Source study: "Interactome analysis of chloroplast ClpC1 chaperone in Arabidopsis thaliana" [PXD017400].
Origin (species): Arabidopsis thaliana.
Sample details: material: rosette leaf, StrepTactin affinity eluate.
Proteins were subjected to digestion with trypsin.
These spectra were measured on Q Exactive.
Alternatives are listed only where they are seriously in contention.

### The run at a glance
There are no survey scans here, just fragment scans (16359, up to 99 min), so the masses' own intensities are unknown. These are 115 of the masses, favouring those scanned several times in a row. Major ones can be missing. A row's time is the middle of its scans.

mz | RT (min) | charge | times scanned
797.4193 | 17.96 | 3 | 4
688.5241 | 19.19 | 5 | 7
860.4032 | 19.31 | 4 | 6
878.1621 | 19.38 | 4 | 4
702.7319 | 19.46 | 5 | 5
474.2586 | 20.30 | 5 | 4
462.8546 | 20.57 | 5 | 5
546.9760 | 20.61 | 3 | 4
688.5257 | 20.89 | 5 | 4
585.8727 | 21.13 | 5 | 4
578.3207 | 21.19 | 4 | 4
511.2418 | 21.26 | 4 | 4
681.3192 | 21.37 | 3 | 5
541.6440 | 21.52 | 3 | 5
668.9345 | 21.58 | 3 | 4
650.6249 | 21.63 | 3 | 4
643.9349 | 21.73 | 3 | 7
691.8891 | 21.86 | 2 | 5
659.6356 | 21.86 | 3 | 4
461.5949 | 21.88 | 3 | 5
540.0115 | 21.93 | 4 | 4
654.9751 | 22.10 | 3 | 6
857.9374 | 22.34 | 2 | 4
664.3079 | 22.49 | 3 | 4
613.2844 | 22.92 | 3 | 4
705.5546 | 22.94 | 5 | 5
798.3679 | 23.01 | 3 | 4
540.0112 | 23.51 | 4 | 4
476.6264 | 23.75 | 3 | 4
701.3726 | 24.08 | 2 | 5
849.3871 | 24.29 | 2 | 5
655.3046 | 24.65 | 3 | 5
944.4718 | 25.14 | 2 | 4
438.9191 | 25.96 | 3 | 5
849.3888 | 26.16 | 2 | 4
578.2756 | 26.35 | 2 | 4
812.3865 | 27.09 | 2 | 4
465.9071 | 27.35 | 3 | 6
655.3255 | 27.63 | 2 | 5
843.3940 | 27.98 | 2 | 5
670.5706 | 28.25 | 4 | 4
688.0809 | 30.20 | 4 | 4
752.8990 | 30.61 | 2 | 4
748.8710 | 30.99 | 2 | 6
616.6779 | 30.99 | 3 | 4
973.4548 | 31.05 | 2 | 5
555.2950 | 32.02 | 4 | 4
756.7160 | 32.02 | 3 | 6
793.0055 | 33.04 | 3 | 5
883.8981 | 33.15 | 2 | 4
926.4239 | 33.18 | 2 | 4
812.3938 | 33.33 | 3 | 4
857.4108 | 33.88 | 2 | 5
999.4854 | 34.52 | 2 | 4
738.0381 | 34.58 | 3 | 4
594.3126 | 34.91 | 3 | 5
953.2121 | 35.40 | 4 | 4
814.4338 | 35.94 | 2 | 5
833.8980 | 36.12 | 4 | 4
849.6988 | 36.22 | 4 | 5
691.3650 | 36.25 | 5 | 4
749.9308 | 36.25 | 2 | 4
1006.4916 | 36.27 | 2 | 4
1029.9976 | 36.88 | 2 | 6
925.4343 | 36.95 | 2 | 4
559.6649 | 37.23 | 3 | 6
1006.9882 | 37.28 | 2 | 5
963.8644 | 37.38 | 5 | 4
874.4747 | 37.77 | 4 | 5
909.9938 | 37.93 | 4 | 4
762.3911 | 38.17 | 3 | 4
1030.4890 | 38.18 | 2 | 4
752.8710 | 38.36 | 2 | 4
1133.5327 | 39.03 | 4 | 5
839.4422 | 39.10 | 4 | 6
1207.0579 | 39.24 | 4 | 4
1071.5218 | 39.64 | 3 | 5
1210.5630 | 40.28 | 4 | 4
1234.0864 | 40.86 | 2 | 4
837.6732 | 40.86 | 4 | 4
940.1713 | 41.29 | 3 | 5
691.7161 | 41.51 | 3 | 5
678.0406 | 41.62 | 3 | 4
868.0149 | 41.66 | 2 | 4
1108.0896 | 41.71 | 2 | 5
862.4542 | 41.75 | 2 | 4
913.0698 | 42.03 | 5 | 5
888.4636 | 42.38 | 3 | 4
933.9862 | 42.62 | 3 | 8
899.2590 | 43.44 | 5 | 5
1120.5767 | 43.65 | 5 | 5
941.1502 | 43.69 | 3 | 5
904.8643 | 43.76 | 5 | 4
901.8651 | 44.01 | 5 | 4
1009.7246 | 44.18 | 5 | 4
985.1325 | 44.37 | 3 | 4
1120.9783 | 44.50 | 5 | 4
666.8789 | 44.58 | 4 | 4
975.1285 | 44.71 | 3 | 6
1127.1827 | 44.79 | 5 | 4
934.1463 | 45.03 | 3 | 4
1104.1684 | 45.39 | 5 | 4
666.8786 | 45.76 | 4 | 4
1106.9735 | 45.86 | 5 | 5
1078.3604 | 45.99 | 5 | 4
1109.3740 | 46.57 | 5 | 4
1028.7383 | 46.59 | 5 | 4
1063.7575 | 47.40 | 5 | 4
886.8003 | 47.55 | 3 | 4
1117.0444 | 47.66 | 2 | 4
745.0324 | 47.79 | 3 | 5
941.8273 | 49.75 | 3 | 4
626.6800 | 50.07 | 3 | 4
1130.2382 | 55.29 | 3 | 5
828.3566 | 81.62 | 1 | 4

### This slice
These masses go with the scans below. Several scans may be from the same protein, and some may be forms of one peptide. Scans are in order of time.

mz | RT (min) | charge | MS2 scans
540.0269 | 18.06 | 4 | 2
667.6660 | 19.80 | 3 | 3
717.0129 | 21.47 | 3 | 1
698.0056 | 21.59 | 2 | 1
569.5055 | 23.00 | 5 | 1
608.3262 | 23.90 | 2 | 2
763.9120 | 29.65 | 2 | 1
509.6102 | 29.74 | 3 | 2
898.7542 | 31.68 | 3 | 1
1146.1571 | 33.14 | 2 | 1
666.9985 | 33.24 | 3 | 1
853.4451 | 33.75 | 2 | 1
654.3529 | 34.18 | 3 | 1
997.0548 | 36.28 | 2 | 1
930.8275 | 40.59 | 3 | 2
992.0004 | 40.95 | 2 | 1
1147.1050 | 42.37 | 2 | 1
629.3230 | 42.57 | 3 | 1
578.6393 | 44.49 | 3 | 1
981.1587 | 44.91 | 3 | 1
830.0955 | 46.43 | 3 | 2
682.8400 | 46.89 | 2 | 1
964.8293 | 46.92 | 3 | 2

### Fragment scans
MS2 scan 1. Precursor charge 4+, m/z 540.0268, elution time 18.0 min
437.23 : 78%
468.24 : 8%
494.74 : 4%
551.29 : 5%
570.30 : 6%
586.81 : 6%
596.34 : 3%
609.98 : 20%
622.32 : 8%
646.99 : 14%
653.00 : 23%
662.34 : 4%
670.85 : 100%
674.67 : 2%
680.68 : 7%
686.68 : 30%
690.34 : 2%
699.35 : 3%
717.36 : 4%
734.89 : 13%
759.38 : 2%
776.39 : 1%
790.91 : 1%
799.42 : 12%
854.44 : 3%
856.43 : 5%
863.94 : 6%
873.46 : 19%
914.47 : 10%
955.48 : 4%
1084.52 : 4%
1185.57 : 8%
Hits:
#1 VTETEEKPAALDPSSEAARR (high, 99%)
Identified fragments:
  776.39 y7+
  873.46 y8+
  437.23 y8++
  494.74 y9++
  551.29 y10++
  586.81 y11++
  622.32 y12++
  670.85 y13++
  734.89 y14++
  799.42 y15++
  863.94 y16++
  914.47 y17++
  609.98 y17+++
  653.00 y18+++
  686.68 y19+++
  759.38 y7-NH3+
  856.43 y8-NH3+
  1084.52 y10-NH3+
  662.34 y13-NH3++
  790.91 y15-NH3++

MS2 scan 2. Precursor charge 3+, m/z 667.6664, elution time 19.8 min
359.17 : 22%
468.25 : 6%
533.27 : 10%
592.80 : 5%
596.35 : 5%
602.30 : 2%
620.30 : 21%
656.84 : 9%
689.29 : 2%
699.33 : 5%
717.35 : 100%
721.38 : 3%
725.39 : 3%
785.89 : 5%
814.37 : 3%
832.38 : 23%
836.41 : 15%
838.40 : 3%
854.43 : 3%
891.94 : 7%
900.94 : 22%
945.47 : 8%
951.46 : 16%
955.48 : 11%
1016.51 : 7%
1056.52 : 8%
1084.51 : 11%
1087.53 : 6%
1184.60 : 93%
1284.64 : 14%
Compared with scan 1, the neutral mass is about 156.10 Da lighter. Moved by the same mass, divided by the ion's charge: scan 1's y7+ to 620.30 (y6+ here), y8+ to 717.35 (y7+ here), y13++ to 592.80 (y12++ here), y14++ to 656.84 (y13++ here), y15++ to 721.38 (y14++ here).
Hits:
#1 VTETEEKPAALDPSSEAAR (high, 99%)
Identified fragments:
  533.27 y5+
  620.30 y6+
  717.35 y7+
  832.38 y8+
  945.47 y9+
  1016.51 y10+
  1087.53 y11+
  1184.60 y12+
  592.80 y12++
  656.84 y13++
  721.38 y14++
  785.89 y15++
  836.41 y16++
  900.94 y17++
  951.46 y18++
  689.29 b6+
  1056.52 b10+
  1284.64 b12+
  602.30 y6-H2O+
  699.33 y7-H2O+
  814.37 y8-H2O+
  891.94 y17-H2O++
  468.25 int(PAALD)

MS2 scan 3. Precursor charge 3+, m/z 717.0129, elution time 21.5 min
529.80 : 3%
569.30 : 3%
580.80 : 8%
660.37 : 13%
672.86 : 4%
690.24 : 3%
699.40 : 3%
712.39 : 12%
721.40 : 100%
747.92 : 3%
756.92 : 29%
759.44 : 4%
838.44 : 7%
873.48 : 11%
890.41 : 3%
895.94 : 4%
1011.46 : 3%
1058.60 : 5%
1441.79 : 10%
Hits:
#1 GGDEDYAPGTQK(+57.02)NVSGEVIR (low, 40%)
#2 something else (low, 60%)
Identified fragments:
  660.37 y6+
  759.44 y7+
  873.48 y8+
  1058.60 y9+
  529.80 y9++
  672.86 y12++
  1441.79 y13+
  721.40 y13++
  756.92 y14++
  838.44 y15++
  895.94 y16++
  712.39 y13-H2O++
  747.92 y14-H2O++
  690.24 b7-H2O+
  569.30 int(PGTQK(+57.02))

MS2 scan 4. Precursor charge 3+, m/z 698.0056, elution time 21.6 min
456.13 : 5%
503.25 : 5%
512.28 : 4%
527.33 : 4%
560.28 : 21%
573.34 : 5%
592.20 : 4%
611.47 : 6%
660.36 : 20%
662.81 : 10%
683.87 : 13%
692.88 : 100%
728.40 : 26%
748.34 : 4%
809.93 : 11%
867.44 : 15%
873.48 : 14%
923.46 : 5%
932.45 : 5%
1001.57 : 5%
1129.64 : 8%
Hits:
#1 GGDEDYAPGTQKNVSGEVIR (fairly high, 90%)
Identified fragments:
  573.34 y5+
  660.36 y6+
  873.48 y8+
  1001.57 y9+
  1129.64 y10+
  692.88 y13++
  728.40 y14++
  809.93 y15++
  867.44 y16++
  683.87 y13-H2O++
  923.46 y17-NH3++
  456.13 b5-H2O+
  512.28 int(PGTQK)

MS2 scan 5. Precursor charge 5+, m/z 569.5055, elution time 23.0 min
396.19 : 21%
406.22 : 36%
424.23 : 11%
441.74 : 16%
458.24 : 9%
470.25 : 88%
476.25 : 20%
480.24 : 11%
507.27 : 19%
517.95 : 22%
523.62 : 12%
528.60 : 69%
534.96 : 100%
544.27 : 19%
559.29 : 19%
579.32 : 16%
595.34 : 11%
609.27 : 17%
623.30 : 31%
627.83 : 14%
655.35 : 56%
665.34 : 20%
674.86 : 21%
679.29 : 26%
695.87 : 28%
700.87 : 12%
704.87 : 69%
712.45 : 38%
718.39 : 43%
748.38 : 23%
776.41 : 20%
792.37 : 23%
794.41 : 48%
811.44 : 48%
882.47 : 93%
Hits:
#1 TGKHPGVLKDDVTSPGGTTIAGVHELEK (low, 45%)
#2 TGKHPGVLKDDVTSPGGTTIAGVHEIEK (low, 45%)
These differ only by I and L, which have the same mass.
Identified fragments (first sequence):
  655.35 y5+
  811.44 y7+
  406.22 y7++
  882.47 y8+
  441.74 y8++
  627.83 y12++
  704.87 y14++
  470.25 y14+++
  748.38 y15++
  424.23 b4+
  674.86 b13++
  718.39 b14++
  794.41 y7-NH3+
  695.87 y14-H2O++

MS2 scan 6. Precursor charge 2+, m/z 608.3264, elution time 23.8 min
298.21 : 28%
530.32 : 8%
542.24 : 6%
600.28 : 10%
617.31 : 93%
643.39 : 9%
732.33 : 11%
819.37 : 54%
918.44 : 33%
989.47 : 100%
Hits:
#1 LLAVSDPNQMK (high, 99%)
Identified fragments:
  617.31 y5+
  732.33 y6+
  819.37 y7+
  918.44 y8+
  989.47 y9+
  298.21 b3+
  600.28 y5-NH3+

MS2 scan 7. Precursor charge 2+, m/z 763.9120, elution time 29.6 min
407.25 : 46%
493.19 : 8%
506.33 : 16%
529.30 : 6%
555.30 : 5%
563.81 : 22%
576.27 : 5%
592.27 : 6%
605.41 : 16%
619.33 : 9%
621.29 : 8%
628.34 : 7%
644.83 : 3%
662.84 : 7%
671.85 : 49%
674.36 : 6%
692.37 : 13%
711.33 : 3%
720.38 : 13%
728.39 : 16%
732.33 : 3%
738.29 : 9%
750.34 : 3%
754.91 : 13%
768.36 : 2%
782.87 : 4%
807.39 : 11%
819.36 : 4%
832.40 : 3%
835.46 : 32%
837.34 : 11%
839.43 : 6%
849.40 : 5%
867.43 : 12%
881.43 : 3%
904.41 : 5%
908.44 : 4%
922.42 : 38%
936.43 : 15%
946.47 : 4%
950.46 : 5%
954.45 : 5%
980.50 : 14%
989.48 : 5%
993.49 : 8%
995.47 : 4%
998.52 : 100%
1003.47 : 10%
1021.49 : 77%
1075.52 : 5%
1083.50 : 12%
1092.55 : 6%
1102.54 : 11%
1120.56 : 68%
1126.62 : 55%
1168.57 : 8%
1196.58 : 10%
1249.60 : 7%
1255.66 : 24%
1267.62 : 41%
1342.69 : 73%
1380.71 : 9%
Hits:
#1 ALSEKYDDVVFLK (high, 99%)
Identified fragments:
  506.33 y4+
  605.41 y5+
  835.46 y7+
  998.52 y8+
  1126.62 y9+
  563.81 y9++
  1255.66 y10+
  628.34 y10++
  1342.69 y11+
  671.85 y11++
  728.39 y12++
  529.30 b5+
  692.37 b6+
  807.39 b7+
  922.42 b8+
  1021.49 b9+
  1120.56 b10+
  1267.62 b11+
  1380.71 b12+
  980.50 y8-H2O+
  555.30 y9-NH3++
  619.33 y10-H2O++
  662.84 y11-H2O++
  674.36 b6-H2O+
  904.41 b8-H2O+
  1003.47 b9-H2O+
  1102.54 b10-H2O+
  1249.60 b11-H2O+
  993.49 a9+
  754.91 prec-H2O++
  493.19 int(YDDV)

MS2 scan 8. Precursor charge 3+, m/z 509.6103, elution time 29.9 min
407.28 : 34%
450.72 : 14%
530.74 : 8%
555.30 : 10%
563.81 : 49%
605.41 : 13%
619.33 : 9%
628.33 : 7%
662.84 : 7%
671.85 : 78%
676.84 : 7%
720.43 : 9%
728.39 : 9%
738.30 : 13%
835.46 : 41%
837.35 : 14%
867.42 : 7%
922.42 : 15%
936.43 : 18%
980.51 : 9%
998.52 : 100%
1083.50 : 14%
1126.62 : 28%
Same neutral mass as scan 7, at another charge and at about the same time. Shared peaks include scan 7's y5+, y7+, y8+, y9+, y9++, y10++, y11++ and y12++.
Hits:
#1 ALSEKYDDVVFLK (high, 99%)
Identified fragments:
  605.41 y5+
  720.43 y6+
  835.46 y7+
  998.52 y8+
  1126.62 y9+
  563.81 y9++
  628.33 y10++
  671.85 y11++
  728.39 y12++
  922.42 b8+
  980.51 y8-H2O+
  555.30 y9-NH3++
  619.33 y10-H2O++
  662.84 y11-H2O++

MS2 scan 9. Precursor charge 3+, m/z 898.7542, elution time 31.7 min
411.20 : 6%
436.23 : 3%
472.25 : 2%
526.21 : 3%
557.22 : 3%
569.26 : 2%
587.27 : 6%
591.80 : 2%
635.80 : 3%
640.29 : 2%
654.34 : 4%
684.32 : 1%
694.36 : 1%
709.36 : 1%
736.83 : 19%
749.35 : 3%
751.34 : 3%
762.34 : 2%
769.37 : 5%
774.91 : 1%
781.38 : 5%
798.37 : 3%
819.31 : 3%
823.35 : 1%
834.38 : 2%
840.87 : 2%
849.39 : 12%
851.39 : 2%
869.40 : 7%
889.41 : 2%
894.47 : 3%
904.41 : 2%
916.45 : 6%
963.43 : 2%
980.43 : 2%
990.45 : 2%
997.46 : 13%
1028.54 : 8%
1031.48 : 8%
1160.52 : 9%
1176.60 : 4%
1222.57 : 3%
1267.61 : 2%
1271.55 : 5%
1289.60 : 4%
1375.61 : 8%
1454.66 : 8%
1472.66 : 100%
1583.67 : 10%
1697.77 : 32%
Hits:
#1 TQIEDPNAQPQPSQEDFDAFTSTK (fairly high, 90%)
Identified fragments:
  436.23 y4+
  654.34 y6+
  769.37 y7+
  916.45 y8+
  1031.48 y9+
  1160.52 y10+
  1375.61 y12+
  1472.66 y13+
  736.83 y13++
  1697.77 y15+
  849.39 y15++
  472.25 b4+
  587.27 b5+
  684.32 b6+
  798.37 b7+
  869.40 b8+
  997.46 b9+
  1222.57 b11+
  1271.55 y11-NH3+
  1454.66 y13-H2O+
  1583.67 y14-NH3+
  840.87 y15-NH3++
  904.41 y16-H2O++
  569.26 b5-H2O+
  851.39 b8-H2O+
  980.43 b9-NH3+
  411.20 int(PNAQ)
  557.22 int(PSQED)

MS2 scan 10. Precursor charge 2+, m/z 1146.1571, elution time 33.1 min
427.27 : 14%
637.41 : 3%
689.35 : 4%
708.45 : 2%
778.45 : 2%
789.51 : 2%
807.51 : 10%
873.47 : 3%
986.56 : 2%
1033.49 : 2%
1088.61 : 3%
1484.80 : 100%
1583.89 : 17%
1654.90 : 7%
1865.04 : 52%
Hits:
#1 IGKQPIAVPSNVTIALEGQDLK (fairly high, 90%)
Identified fragments:
  689.35 y6+
  873.47 y8+
  986.56 y9+
  1484.80 y14+
  1583.89 y15+
  1654.90 y16+
  1865.04 y18+
  427.27 b4+
  637.41 b6+
  708.45 b7+
  807.51 b8+
  789.51 b8-H2O+
  1088.61 b11-NH3+

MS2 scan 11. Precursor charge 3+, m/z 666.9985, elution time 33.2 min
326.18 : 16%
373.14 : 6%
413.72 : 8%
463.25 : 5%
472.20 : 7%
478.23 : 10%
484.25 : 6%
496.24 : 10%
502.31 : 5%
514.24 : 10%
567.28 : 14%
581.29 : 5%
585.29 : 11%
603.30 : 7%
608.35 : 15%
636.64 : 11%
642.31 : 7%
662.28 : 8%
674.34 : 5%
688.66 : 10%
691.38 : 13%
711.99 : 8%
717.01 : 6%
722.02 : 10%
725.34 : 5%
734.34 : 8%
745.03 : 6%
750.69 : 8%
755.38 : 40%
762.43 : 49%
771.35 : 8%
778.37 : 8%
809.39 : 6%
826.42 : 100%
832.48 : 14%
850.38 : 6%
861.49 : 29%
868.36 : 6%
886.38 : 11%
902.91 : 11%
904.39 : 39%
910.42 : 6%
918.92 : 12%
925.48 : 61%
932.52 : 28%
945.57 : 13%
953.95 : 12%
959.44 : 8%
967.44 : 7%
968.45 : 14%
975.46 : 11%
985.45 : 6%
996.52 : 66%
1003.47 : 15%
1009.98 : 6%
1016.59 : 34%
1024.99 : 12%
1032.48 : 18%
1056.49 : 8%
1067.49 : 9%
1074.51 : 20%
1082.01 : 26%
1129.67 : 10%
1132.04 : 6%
Hits:
#1 ELTSTAGEDVAVAM(+15.99)NTFVK (fairly high, 90%)
Identified fragments:
  608.35 y5+
  755.38 y6+
  826.42 y7+
  413.72 y7++
  925.48 y8+
  463.25 y8++
  996.52 y9+
  603.30 b6+
  904.39 b9+
  1003.47 b10+
  1074.51 b11+
  691.38 y6-CH4SO+
  809.39 y7-NH3+
  932.52 y9-CH4SO+
  725.34 y14-H2O++
  514.24 b5-H2O+
  585.29 b6-H2O+
  642.31 b7-H2O+
  771.35 b8-H2O+
  886.38 b9-H2O+
  985.45 b10-H2O+
  1056.49 b11-H2O+
  975.46 a10+
  373.14 int(AGED)

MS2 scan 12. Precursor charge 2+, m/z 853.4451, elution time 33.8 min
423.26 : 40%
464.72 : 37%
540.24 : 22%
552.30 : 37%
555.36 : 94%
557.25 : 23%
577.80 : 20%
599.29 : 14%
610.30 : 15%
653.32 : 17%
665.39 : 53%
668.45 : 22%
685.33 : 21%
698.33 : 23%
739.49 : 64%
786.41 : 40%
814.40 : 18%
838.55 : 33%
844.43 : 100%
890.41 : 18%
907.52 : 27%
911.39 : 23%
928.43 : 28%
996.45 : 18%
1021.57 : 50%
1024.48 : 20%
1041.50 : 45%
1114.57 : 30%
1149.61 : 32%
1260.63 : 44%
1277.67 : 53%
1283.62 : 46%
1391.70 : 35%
Hits:
#1 K(+27.99)SANQQNEILEYLK (low, 55%)
#2 KS(+27.99)ANQQNEILEYLK (very low, 20%)
#3 (+27.99)-KSANQQNEILEYLK (very low, 15%)
The site of the modification is ambiguous.
Identified fragments (first sequence):
  423.26 y3+
  552.30 y4+
  665.39 y5+
  907.52 y7+
  1021.57 y8+
  1149.61 y9+
  1277.67 y10+
  1391.70 y11+
  685.33 b6+
  928.43 b8+
  1041.50 b9+
  577.80 b10++
  1283.62 b11+
  1260.63 y10-NH3+
  540.24 b5-NH3+
  911.39 b8-NH3+
  1024.48 b9-NH3+
  844.43 prec-H2O++

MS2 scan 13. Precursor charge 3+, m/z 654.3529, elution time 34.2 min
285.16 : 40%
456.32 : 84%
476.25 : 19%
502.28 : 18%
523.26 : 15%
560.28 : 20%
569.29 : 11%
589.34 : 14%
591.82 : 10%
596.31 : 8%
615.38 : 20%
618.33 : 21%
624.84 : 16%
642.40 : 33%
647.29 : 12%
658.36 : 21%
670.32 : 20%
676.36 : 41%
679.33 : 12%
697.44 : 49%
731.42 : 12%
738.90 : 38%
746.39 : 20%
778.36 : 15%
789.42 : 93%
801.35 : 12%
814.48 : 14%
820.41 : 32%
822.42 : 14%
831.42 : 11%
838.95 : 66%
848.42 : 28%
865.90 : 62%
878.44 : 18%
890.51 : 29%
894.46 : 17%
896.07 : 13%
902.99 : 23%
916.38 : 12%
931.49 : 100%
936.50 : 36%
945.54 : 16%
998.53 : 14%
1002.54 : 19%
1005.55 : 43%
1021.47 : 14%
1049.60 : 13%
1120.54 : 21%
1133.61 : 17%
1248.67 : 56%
Hits:
#1 VGQVTEVDKDTFWPIVK (high, 99%)
Identified fragments:
  456.32 y4+
  642.40 y5+
  890.51 y7+
  1005.55 y8+
  1248.67 y10+
  624.84 y10++
  738.90 y12++
  789.42 y13++
  838.95 y14++
  902.99 y15++
  931.49 y16++
  285.16 b3+
  894.46 y15-NH3++
  596.31 b6-H2O+

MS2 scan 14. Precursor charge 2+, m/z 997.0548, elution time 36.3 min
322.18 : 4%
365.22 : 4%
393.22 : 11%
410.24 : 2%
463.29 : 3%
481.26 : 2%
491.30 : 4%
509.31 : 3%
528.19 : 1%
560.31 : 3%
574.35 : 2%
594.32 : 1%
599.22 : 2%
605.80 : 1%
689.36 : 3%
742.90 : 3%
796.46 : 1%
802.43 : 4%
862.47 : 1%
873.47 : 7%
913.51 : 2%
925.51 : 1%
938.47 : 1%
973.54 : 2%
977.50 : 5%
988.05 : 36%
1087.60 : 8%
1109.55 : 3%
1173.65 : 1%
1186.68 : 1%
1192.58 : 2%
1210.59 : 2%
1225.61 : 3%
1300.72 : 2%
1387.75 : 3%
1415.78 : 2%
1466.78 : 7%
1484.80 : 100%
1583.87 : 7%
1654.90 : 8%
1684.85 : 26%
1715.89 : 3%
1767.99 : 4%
Relative to scan 10, the neutral mass is about 298.20 Da lighter. The peaks in common include that scan's y6+, y8+, y14+, y15+ and y16+. Moved by the same mass: scan 10's b7+ to 410.24 (b4+ here), b8+ to 509.31 (b5+ here).
Hits:
#1 QPIAVPSNVTIALEGQDLK (high, 99%)
Identified fragments:
  560.31 y5+
  689.36 y6+
  802.43 y7+
  873.47 y8+
  1087.60 y10+
  1186.68 y11+
  1300.72 y12+
  1387.75 y13+
  1484.80 y14+
  742.90 y14++
  1583.87 y15+
  1654.90 y16+
  1767.99 y17+
  410.24 b4+
  509.31 b5+
  1466.78 y14-H2O+
  322.18 b3-NH3+
  491.30 b5-H2O+
  1173.65 b12-H2O+
  1415.78 b14-H2O+
  1715.89 b17-H2O+
  988.05 prec-H2O++

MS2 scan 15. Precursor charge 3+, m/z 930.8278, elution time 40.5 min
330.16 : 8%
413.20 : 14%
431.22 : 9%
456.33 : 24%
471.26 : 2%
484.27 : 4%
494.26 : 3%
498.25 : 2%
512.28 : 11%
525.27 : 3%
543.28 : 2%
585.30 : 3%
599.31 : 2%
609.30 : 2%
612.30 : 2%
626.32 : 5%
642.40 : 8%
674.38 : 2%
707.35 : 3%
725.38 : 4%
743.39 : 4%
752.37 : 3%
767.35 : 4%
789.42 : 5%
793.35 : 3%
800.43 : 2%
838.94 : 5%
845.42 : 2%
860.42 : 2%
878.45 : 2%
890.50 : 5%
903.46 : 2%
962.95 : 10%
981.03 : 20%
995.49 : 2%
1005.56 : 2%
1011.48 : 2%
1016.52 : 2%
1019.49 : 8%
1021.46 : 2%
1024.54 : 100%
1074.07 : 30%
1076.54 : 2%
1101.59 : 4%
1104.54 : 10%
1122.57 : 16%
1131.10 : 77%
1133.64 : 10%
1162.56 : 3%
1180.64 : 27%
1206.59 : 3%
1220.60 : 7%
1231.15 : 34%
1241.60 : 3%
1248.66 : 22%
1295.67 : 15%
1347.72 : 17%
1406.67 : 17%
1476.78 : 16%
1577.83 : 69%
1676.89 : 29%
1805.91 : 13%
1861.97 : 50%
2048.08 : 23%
Against scan 13, the neutral mass is about 829.42 Da heavier. Shared peaks include that scan's y5+, y7+, y8+, y10+, y13++ and y14++.
Hits:
#1 SLETVNVSVGQVTEVDKDTFWPIVK (high, 99%)
Identified fragments:
  642.40 y5+
  890.50 y7+
  1005.56 y8+
  1133.64 y9+
  1248.66 y10+
  1347.72 y11+
  674.38 y11++
  1476.78 y12+
  1577.83 y13+
  789.42 y13++
  1676.89 y14+
  838.94 y14++
  1861.97 y16+
  981.03 y17++
  2048.08 y18+
  1024.54 y18++
  1074.07 y19++
  1131.10 y20++
  1180.64 y21++
  1231.15 y22++
  1295.67 y23++
  330.16 b3+
  431.22 b4+
  743.39 b7+
  494.26 y8-H2O++
  1122.57 y20-NH3++
  413.20 b4-H2O+
  512.28 b5-H2O+
  626.32 b6-H2O+
  725.38 b7-H2O+

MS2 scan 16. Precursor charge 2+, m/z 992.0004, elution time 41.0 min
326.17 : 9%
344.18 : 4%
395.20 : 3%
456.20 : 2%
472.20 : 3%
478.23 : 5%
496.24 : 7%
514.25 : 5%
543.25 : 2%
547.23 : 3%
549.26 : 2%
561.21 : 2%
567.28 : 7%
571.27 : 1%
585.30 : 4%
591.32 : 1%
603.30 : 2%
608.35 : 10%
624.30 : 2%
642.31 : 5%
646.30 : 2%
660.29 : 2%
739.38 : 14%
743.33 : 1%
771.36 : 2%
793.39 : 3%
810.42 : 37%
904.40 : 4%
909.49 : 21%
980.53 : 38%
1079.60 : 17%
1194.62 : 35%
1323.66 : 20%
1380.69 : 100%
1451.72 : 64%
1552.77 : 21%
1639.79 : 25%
Compared with scan 11, this peptide measures about 15.99 Da lighter. The peaks in common include that scan's b6+, b9+ and y5+. Moved by the same mass: that scan's y6+ to 739.38, y7+ to 810.42, y8+ to 909.49, y9+ to 980.53.
Hits:
#1 ELTSTAGEDVAVAMNTFVK (fairly high, 90%)
Identified fragments:
  608.35 y5+
  739.38 y6+
  810.42 y7+
  909.49 y8+
  980.53 y9+
  1079.60 y10+
  1194.62 y11+
  1323.66 y12+
  1380.69 y13+
  1451.72 y14+
  1552.77 y15+
  1639.79 y16+
  344.18 b3+
  603.30 b6+
  904.40 b9+
  591.32 y5-NH3+
  793.39 y7-NH3+
  326.17 b3-H2O+
  514.25 b5-H2O+
  585.30 b6-H2O+
  642.31 b7-H2O+
  771.36 b8-H2O+

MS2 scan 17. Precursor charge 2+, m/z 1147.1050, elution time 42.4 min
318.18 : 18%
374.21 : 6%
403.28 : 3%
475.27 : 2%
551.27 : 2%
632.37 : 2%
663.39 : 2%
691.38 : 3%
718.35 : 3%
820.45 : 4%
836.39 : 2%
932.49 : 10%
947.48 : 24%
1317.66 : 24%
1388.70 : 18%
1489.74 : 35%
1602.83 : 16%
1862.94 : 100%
Hits:
#1 VAFIPYITAGDPDLSTTAEALK (fairly high, 90%)
Identified fragments:
  632.37 y6+
  820.45 y8+
  1317.66 y13+
  1388.70 y14+
  1489.74 y15+
  1602.83 y16+
  1862.94 y18+
  318.18 b3+
  691.38 b6+
  663.39 a6+
  374.21 int(IPY)

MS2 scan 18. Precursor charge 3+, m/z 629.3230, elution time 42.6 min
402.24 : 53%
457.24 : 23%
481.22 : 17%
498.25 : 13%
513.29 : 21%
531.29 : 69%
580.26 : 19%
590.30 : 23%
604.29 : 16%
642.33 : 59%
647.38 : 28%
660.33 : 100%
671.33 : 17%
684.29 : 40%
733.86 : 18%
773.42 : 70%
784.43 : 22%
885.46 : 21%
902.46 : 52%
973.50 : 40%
Hits:
#1 KYIELLEAEIEELNR plus an aluminium ion in place of three protons (+23.958 Da), site not determined (fairly high, 90%)
Identified fragments:
  402.24 y3+
  531.29 y4+
  660.33 y5+
  773.42 y6+
  902.46 y7+
  973.50 y8+
  671.33 b5+
  784.43 b6+
  457.24 b7++
  513.29 y4-H2O+
  642.33 y5-H2O+
  733.86 b12-H2O++

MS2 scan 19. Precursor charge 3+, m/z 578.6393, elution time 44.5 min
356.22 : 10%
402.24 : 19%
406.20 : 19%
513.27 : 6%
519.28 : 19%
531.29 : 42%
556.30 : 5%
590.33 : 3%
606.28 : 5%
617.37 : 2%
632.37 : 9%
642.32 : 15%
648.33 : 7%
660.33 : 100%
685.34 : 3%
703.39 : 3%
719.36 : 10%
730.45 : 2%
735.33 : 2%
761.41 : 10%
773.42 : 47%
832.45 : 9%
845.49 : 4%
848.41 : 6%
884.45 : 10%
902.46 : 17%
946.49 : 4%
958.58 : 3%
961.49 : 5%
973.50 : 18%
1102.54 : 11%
Against scan 18, the neutral mass is about 152.05 Da lighter. The peaks in common include scan 18's y3+, y4+, y5+, y6+, y7+ and y8+. Shifted by that mass: scan 18's b5+ to 519.28 (b4+ here), b6+ to 632.37 (b5+ here).
Hits:
#1 YIELLEAEIEELNR (high, 99%)
Identified fragments:
  402.24 y3+
  531.29 y4+
  660.33 y5+
  773.42 y6+
  902.46 y7+
  973.50 y8+
  1102.54 y9+
  406.20 b3+
  519.28 b4+
  632.37 b5+
  761.41 b6+
  832.45 b7+
  961.49 b8+
  642.32 y5-H2O+
  884.45 y7-H2O+
  356.22 int(IEL)

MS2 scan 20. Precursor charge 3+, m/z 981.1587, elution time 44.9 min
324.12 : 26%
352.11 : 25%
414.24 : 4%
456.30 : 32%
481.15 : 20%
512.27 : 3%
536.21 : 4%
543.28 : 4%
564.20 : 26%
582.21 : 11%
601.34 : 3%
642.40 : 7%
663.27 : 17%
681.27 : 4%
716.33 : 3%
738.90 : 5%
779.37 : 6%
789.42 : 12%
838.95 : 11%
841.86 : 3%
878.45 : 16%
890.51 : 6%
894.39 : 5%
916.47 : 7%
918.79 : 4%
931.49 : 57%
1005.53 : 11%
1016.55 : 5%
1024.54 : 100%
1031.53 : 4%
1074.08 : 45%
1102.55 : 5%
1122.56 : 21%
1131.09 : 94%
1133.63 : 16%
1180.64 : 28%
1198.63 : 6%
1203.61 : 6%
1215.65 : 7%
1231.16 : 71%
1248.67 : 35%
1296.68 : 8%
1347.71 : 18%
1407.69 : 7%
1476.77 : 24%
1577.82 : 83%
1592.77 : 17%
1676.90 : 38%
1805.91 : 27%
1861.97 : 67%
Compared with scan 15, this peptide measures about 150.99 Da heavier. Recurring here: that scan's y14+, y14++, y16+, y18++, y19++, y20++, y21++ and y22++. Shifted by that mass: that scan's b3+ to 481.15 (b4+ here), b4+ to 582.21 (b5+ here), b7+ to 894.39 (b8+ here).
Hits:
#1 C(+47.98)SLETVNVSVGQVTEVDKDTFWPIVK (fairly high, 85%)
#2 something else (very low, 15%)
Identified fragments:
  642.40 y5+
  890.51 y7+
  1005.53 y8+
  1133.63 y9+
  1248.67 y10+
  1347.71 y11+
  1476.77 y12+
  738.90 y12++
  1577.82 y13+
  789.42 y13++
  1676.90 y14+
  838.95 y14++
  1861.97 y16+
  931.49 y16++
  1024.54 y18++
  1074.08 y19++
  1131.09 y20++
  1180.64 y21++
  1231.16 y22++
  352.11 b3+
  481.15 b4+
  582.21 b5+
  681.27 b6+
  894.39 b8+
  1122.56 y20-NH3++
  564.20 b5-H2O+
  663.27 b6-H2O+
  324.12 a3+

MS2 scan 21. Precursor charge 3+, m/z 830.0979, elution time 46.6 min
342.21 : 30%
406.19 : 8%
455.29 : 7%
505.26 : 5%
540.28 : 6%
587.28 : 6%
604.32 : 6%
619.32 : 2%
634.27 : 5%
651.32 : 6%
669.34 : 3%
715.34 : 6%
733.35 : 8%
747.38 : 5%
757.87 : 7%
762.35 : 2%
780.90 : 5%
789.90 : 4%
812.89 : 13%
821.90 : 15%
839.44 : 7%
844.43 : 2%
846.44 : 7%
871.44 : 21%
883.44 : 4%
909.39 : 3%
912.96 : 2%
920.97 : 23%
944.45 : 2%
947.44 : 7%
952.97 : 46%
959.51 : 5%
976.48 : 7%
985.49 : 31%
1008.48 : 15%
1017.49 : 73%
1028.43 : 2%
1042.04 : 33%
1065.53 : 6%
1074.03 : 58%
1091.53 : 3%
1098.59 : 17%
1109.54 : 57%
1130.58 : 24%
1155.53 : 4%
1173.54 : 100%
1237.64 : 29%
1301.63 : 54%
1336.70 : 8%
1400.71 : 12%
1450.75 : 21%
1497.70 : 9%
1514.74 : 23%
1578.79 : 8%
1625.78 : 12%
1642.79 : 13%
Hits:
#1 DILLEYVQNVKPEFMEM(+15.99)FVK (fairly high, 85%)
#2 something else (very low, 15%)
Identified fragments:
  540.28 y4+
  669.34 y5+
  947.44 y7+
  1173.54 y9+
  587.28 y9++
  1301.63 y10+
  651.32 y10++
  1400.71 y11+
  1514.74 y12+
  757.87 y12++
  1642.79 y13+
  821.90 y13++
  871.44 y14++
  952.97 y15++
  1017.49 y16++
  1074.03 y17++
  1130.58 y18++
  455.29 b4+
  747.38 b6+
  883.44 y7-CH4SO+
  1109.54 y9-CH4SO+
  1155.53 y9-H2O+
  1237.64 y10-CH4SO+
  619.32 y10-CH4SO++
  1336.70 y11-CH4SO+
  1450.75 y12-CH4SO+
  1497.70 y12-NH3+
  1625.78 y13-NH3+
  789.90 y13-CH4SO++
  812.89 y13-H2O++
  839.44 y14-CH4SO++
  920.97 y15-CH4SO++
  944.45 y15-NH3++
  985.49 y16-CH4SO++
  1008.48 y16-H2O++
  1042.04 y17-CH4SO++
  1065.53 y17-NH3++
  1098.59 y18-CH4SO++
  342.21 int(NVK)

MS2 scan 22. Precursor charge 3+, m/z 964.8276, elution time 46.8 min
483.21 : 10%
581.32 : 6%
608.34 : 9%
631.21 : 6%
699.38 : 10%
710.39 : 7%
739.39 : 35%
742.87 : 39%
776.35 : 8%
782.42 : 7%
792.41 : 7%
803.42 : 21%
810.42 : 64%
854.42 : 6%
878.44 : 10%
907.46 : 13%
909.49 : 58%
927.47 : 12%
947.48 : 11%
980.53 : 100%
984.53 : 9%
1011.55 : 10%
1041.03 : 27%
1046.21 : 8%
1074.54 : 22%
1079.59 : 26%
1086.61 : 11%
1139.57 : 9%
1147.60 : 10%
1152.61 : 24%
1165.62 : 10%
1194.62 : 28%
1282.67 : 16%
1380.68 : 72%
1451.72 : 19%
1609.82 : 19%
Against scan 16, the neutral mass is about 909.47 Da heavier. The peaks in common include that scan's y6+, y7+, y8+, y9+, y10+, y11+, y13+ and y14+.
Hits:
#1 SLEPQNLKELTSTAGEDVAVAMNTFVK (fairly high, 90%)
Identified fragments:
  608.34 y5+
  739.39 y6+
  810.42 y7+
  909.49 y8+
  980.53 y9+
  1079.59 y10+
  1194.62 y11+
  1380.68 y13+
  1451.72 y14+
  927.47 y18++
  782.42 b7+
  1152.61 b10+
  907.46 b17++
  792.41 y7-H2O+
  710.39 int(PQNLKE)

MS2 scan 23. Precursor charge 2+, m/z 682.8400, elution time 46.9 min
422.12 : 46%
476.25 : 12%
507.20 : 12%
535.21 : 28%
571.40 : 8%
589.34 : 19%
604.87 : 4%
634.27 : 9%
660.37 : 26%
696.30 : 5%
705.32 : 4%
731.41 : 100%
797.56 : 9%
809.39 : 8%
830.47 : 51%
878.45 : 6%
Hits:
#1 (+27.99)-YDDLVAAIETAR (fairly high, 85%)
#2 something else (very low, 15%)
Identified fragments:
  476.25 y4+
  589.34 y5+
  660.37 y6+
  731.41 y7+
  830.47 y8+
  422.12 b3+
  535.21 b4+
  634.27 b5+
  705.32 b6+

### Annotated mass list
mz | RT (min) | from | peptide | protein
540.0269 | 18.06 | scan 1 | VTETEEKPAALDPSSEAARR | Clustered mitochondria protein homolog (A0A7G2EQQ3)
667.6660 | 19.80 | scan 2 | VTETEEKPAALDPSSEAAR | Clustered mitochondria protein homolog (A0A7G2EQQ3)
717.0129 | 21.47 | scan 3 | GGDEDYAPGTQK(+57.02)NVSGEVIR (only a guess) | F24D7.19, if the peptide is right
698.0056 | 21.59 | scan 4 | GGDEDYAPGTQKNVSGEVIR | F24D7.19
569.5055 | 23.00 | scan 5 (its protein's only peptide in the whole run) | TGKHPGVLKDDVTSPGGTTIAGVHELEK (I or L uncertain) | PROC1 (rests on one peptide)
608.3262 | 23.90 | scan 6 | LLAVSDPNQMK | F24D7.19
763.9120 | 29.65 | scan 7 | ALSEKYDDVVFLK | At3g02730
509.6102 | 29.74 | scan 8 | ALSEKYDDVVFLK | At3g02730
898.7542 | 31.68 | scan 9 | TQIEDPNAQPQPSQEDFDAFTSTK | PHOS32
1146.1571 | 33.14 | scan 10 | IGKQPIAVPSNVTIALEGQDLK | RPL6
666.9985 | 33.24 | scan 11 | ELTSTAGEDVAVAM(+15.99)NTFVK | F24D7.19
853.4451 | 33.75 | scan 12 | K(+27.99)SANQQNEILEYLK (site uncertain) | F24D7.19
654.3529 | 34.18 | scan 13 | VGQVTEVDKDTFWPIVK | At3g02730 (or a close relative)
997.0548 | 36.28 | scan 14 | QPIAVPSNVTIALEGQDLK | RPL6
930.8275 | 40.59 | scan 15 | SLETVNVSVGQVTEVDKDTFWPIVK | At3g02730
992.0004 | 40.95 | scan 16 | ELTSTAGEDVAVAMNTFVK | F24D7.19
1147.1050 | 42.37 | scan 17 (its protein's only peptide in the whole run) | VAFIPYITAGDPDLSTTAEALK | TSA1 (rests on one peptide)
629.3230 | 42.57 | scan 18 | KYIELLEAEIEELNR with an aluminium ion in place of three protons (+23.958 Da); the site is not settled | F24D7.19
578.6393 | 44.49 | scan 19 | YIELLEAEIEELNR | F24D7.19
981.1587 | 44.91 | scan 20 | C(+47.98)SLETVNVSVGQVTEVDKDTFWPIVK | At3g02730
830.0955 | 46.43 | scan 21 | DILLEYVQNVKPEFMEM(+15.99)FVK | F24D7.19
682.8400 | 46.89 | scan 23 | (+27.99)-YDDLVAAIETAR | At3g02730
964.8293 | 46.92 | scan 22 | SLEPQNLKELTSTAGEDVAVAMNTFVK | F24D7.19

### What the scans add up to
- Scans 1 and 2: 2 peptides of Clustered mitochondria protein homolog (AT9943_LOCUS13402, A0A7G2EQQ3). These scans cover residues 1439-1458 of its 1634 residues.
- Scans 4, 6, 11, 12, 16, 18, 19, 21 and 22: 8 peptides of At1g63610 (F24D7.19, Q9CAC8). These scans cover residues 87-106, 183-202, 216-230, 235-275 and 277-287 of its 340 residues. Scan 3 may belong here too.
- Scans 7, 8, 13, 15, 20 and 23: 5 peptides of Thioredoxin F1, chloroplastic (At3g02730, Q9XFH8). These scans cover residues 58-83, 111-123 and 162-173 of its 178 residues. 1 of the peptides could also come from a close relative.
- Scans 10 and 14: 2 peptides of Large ribosomal subunit protein uL6c (RPL6, O23049). These scans cover residues 46-67 of its 223 residues.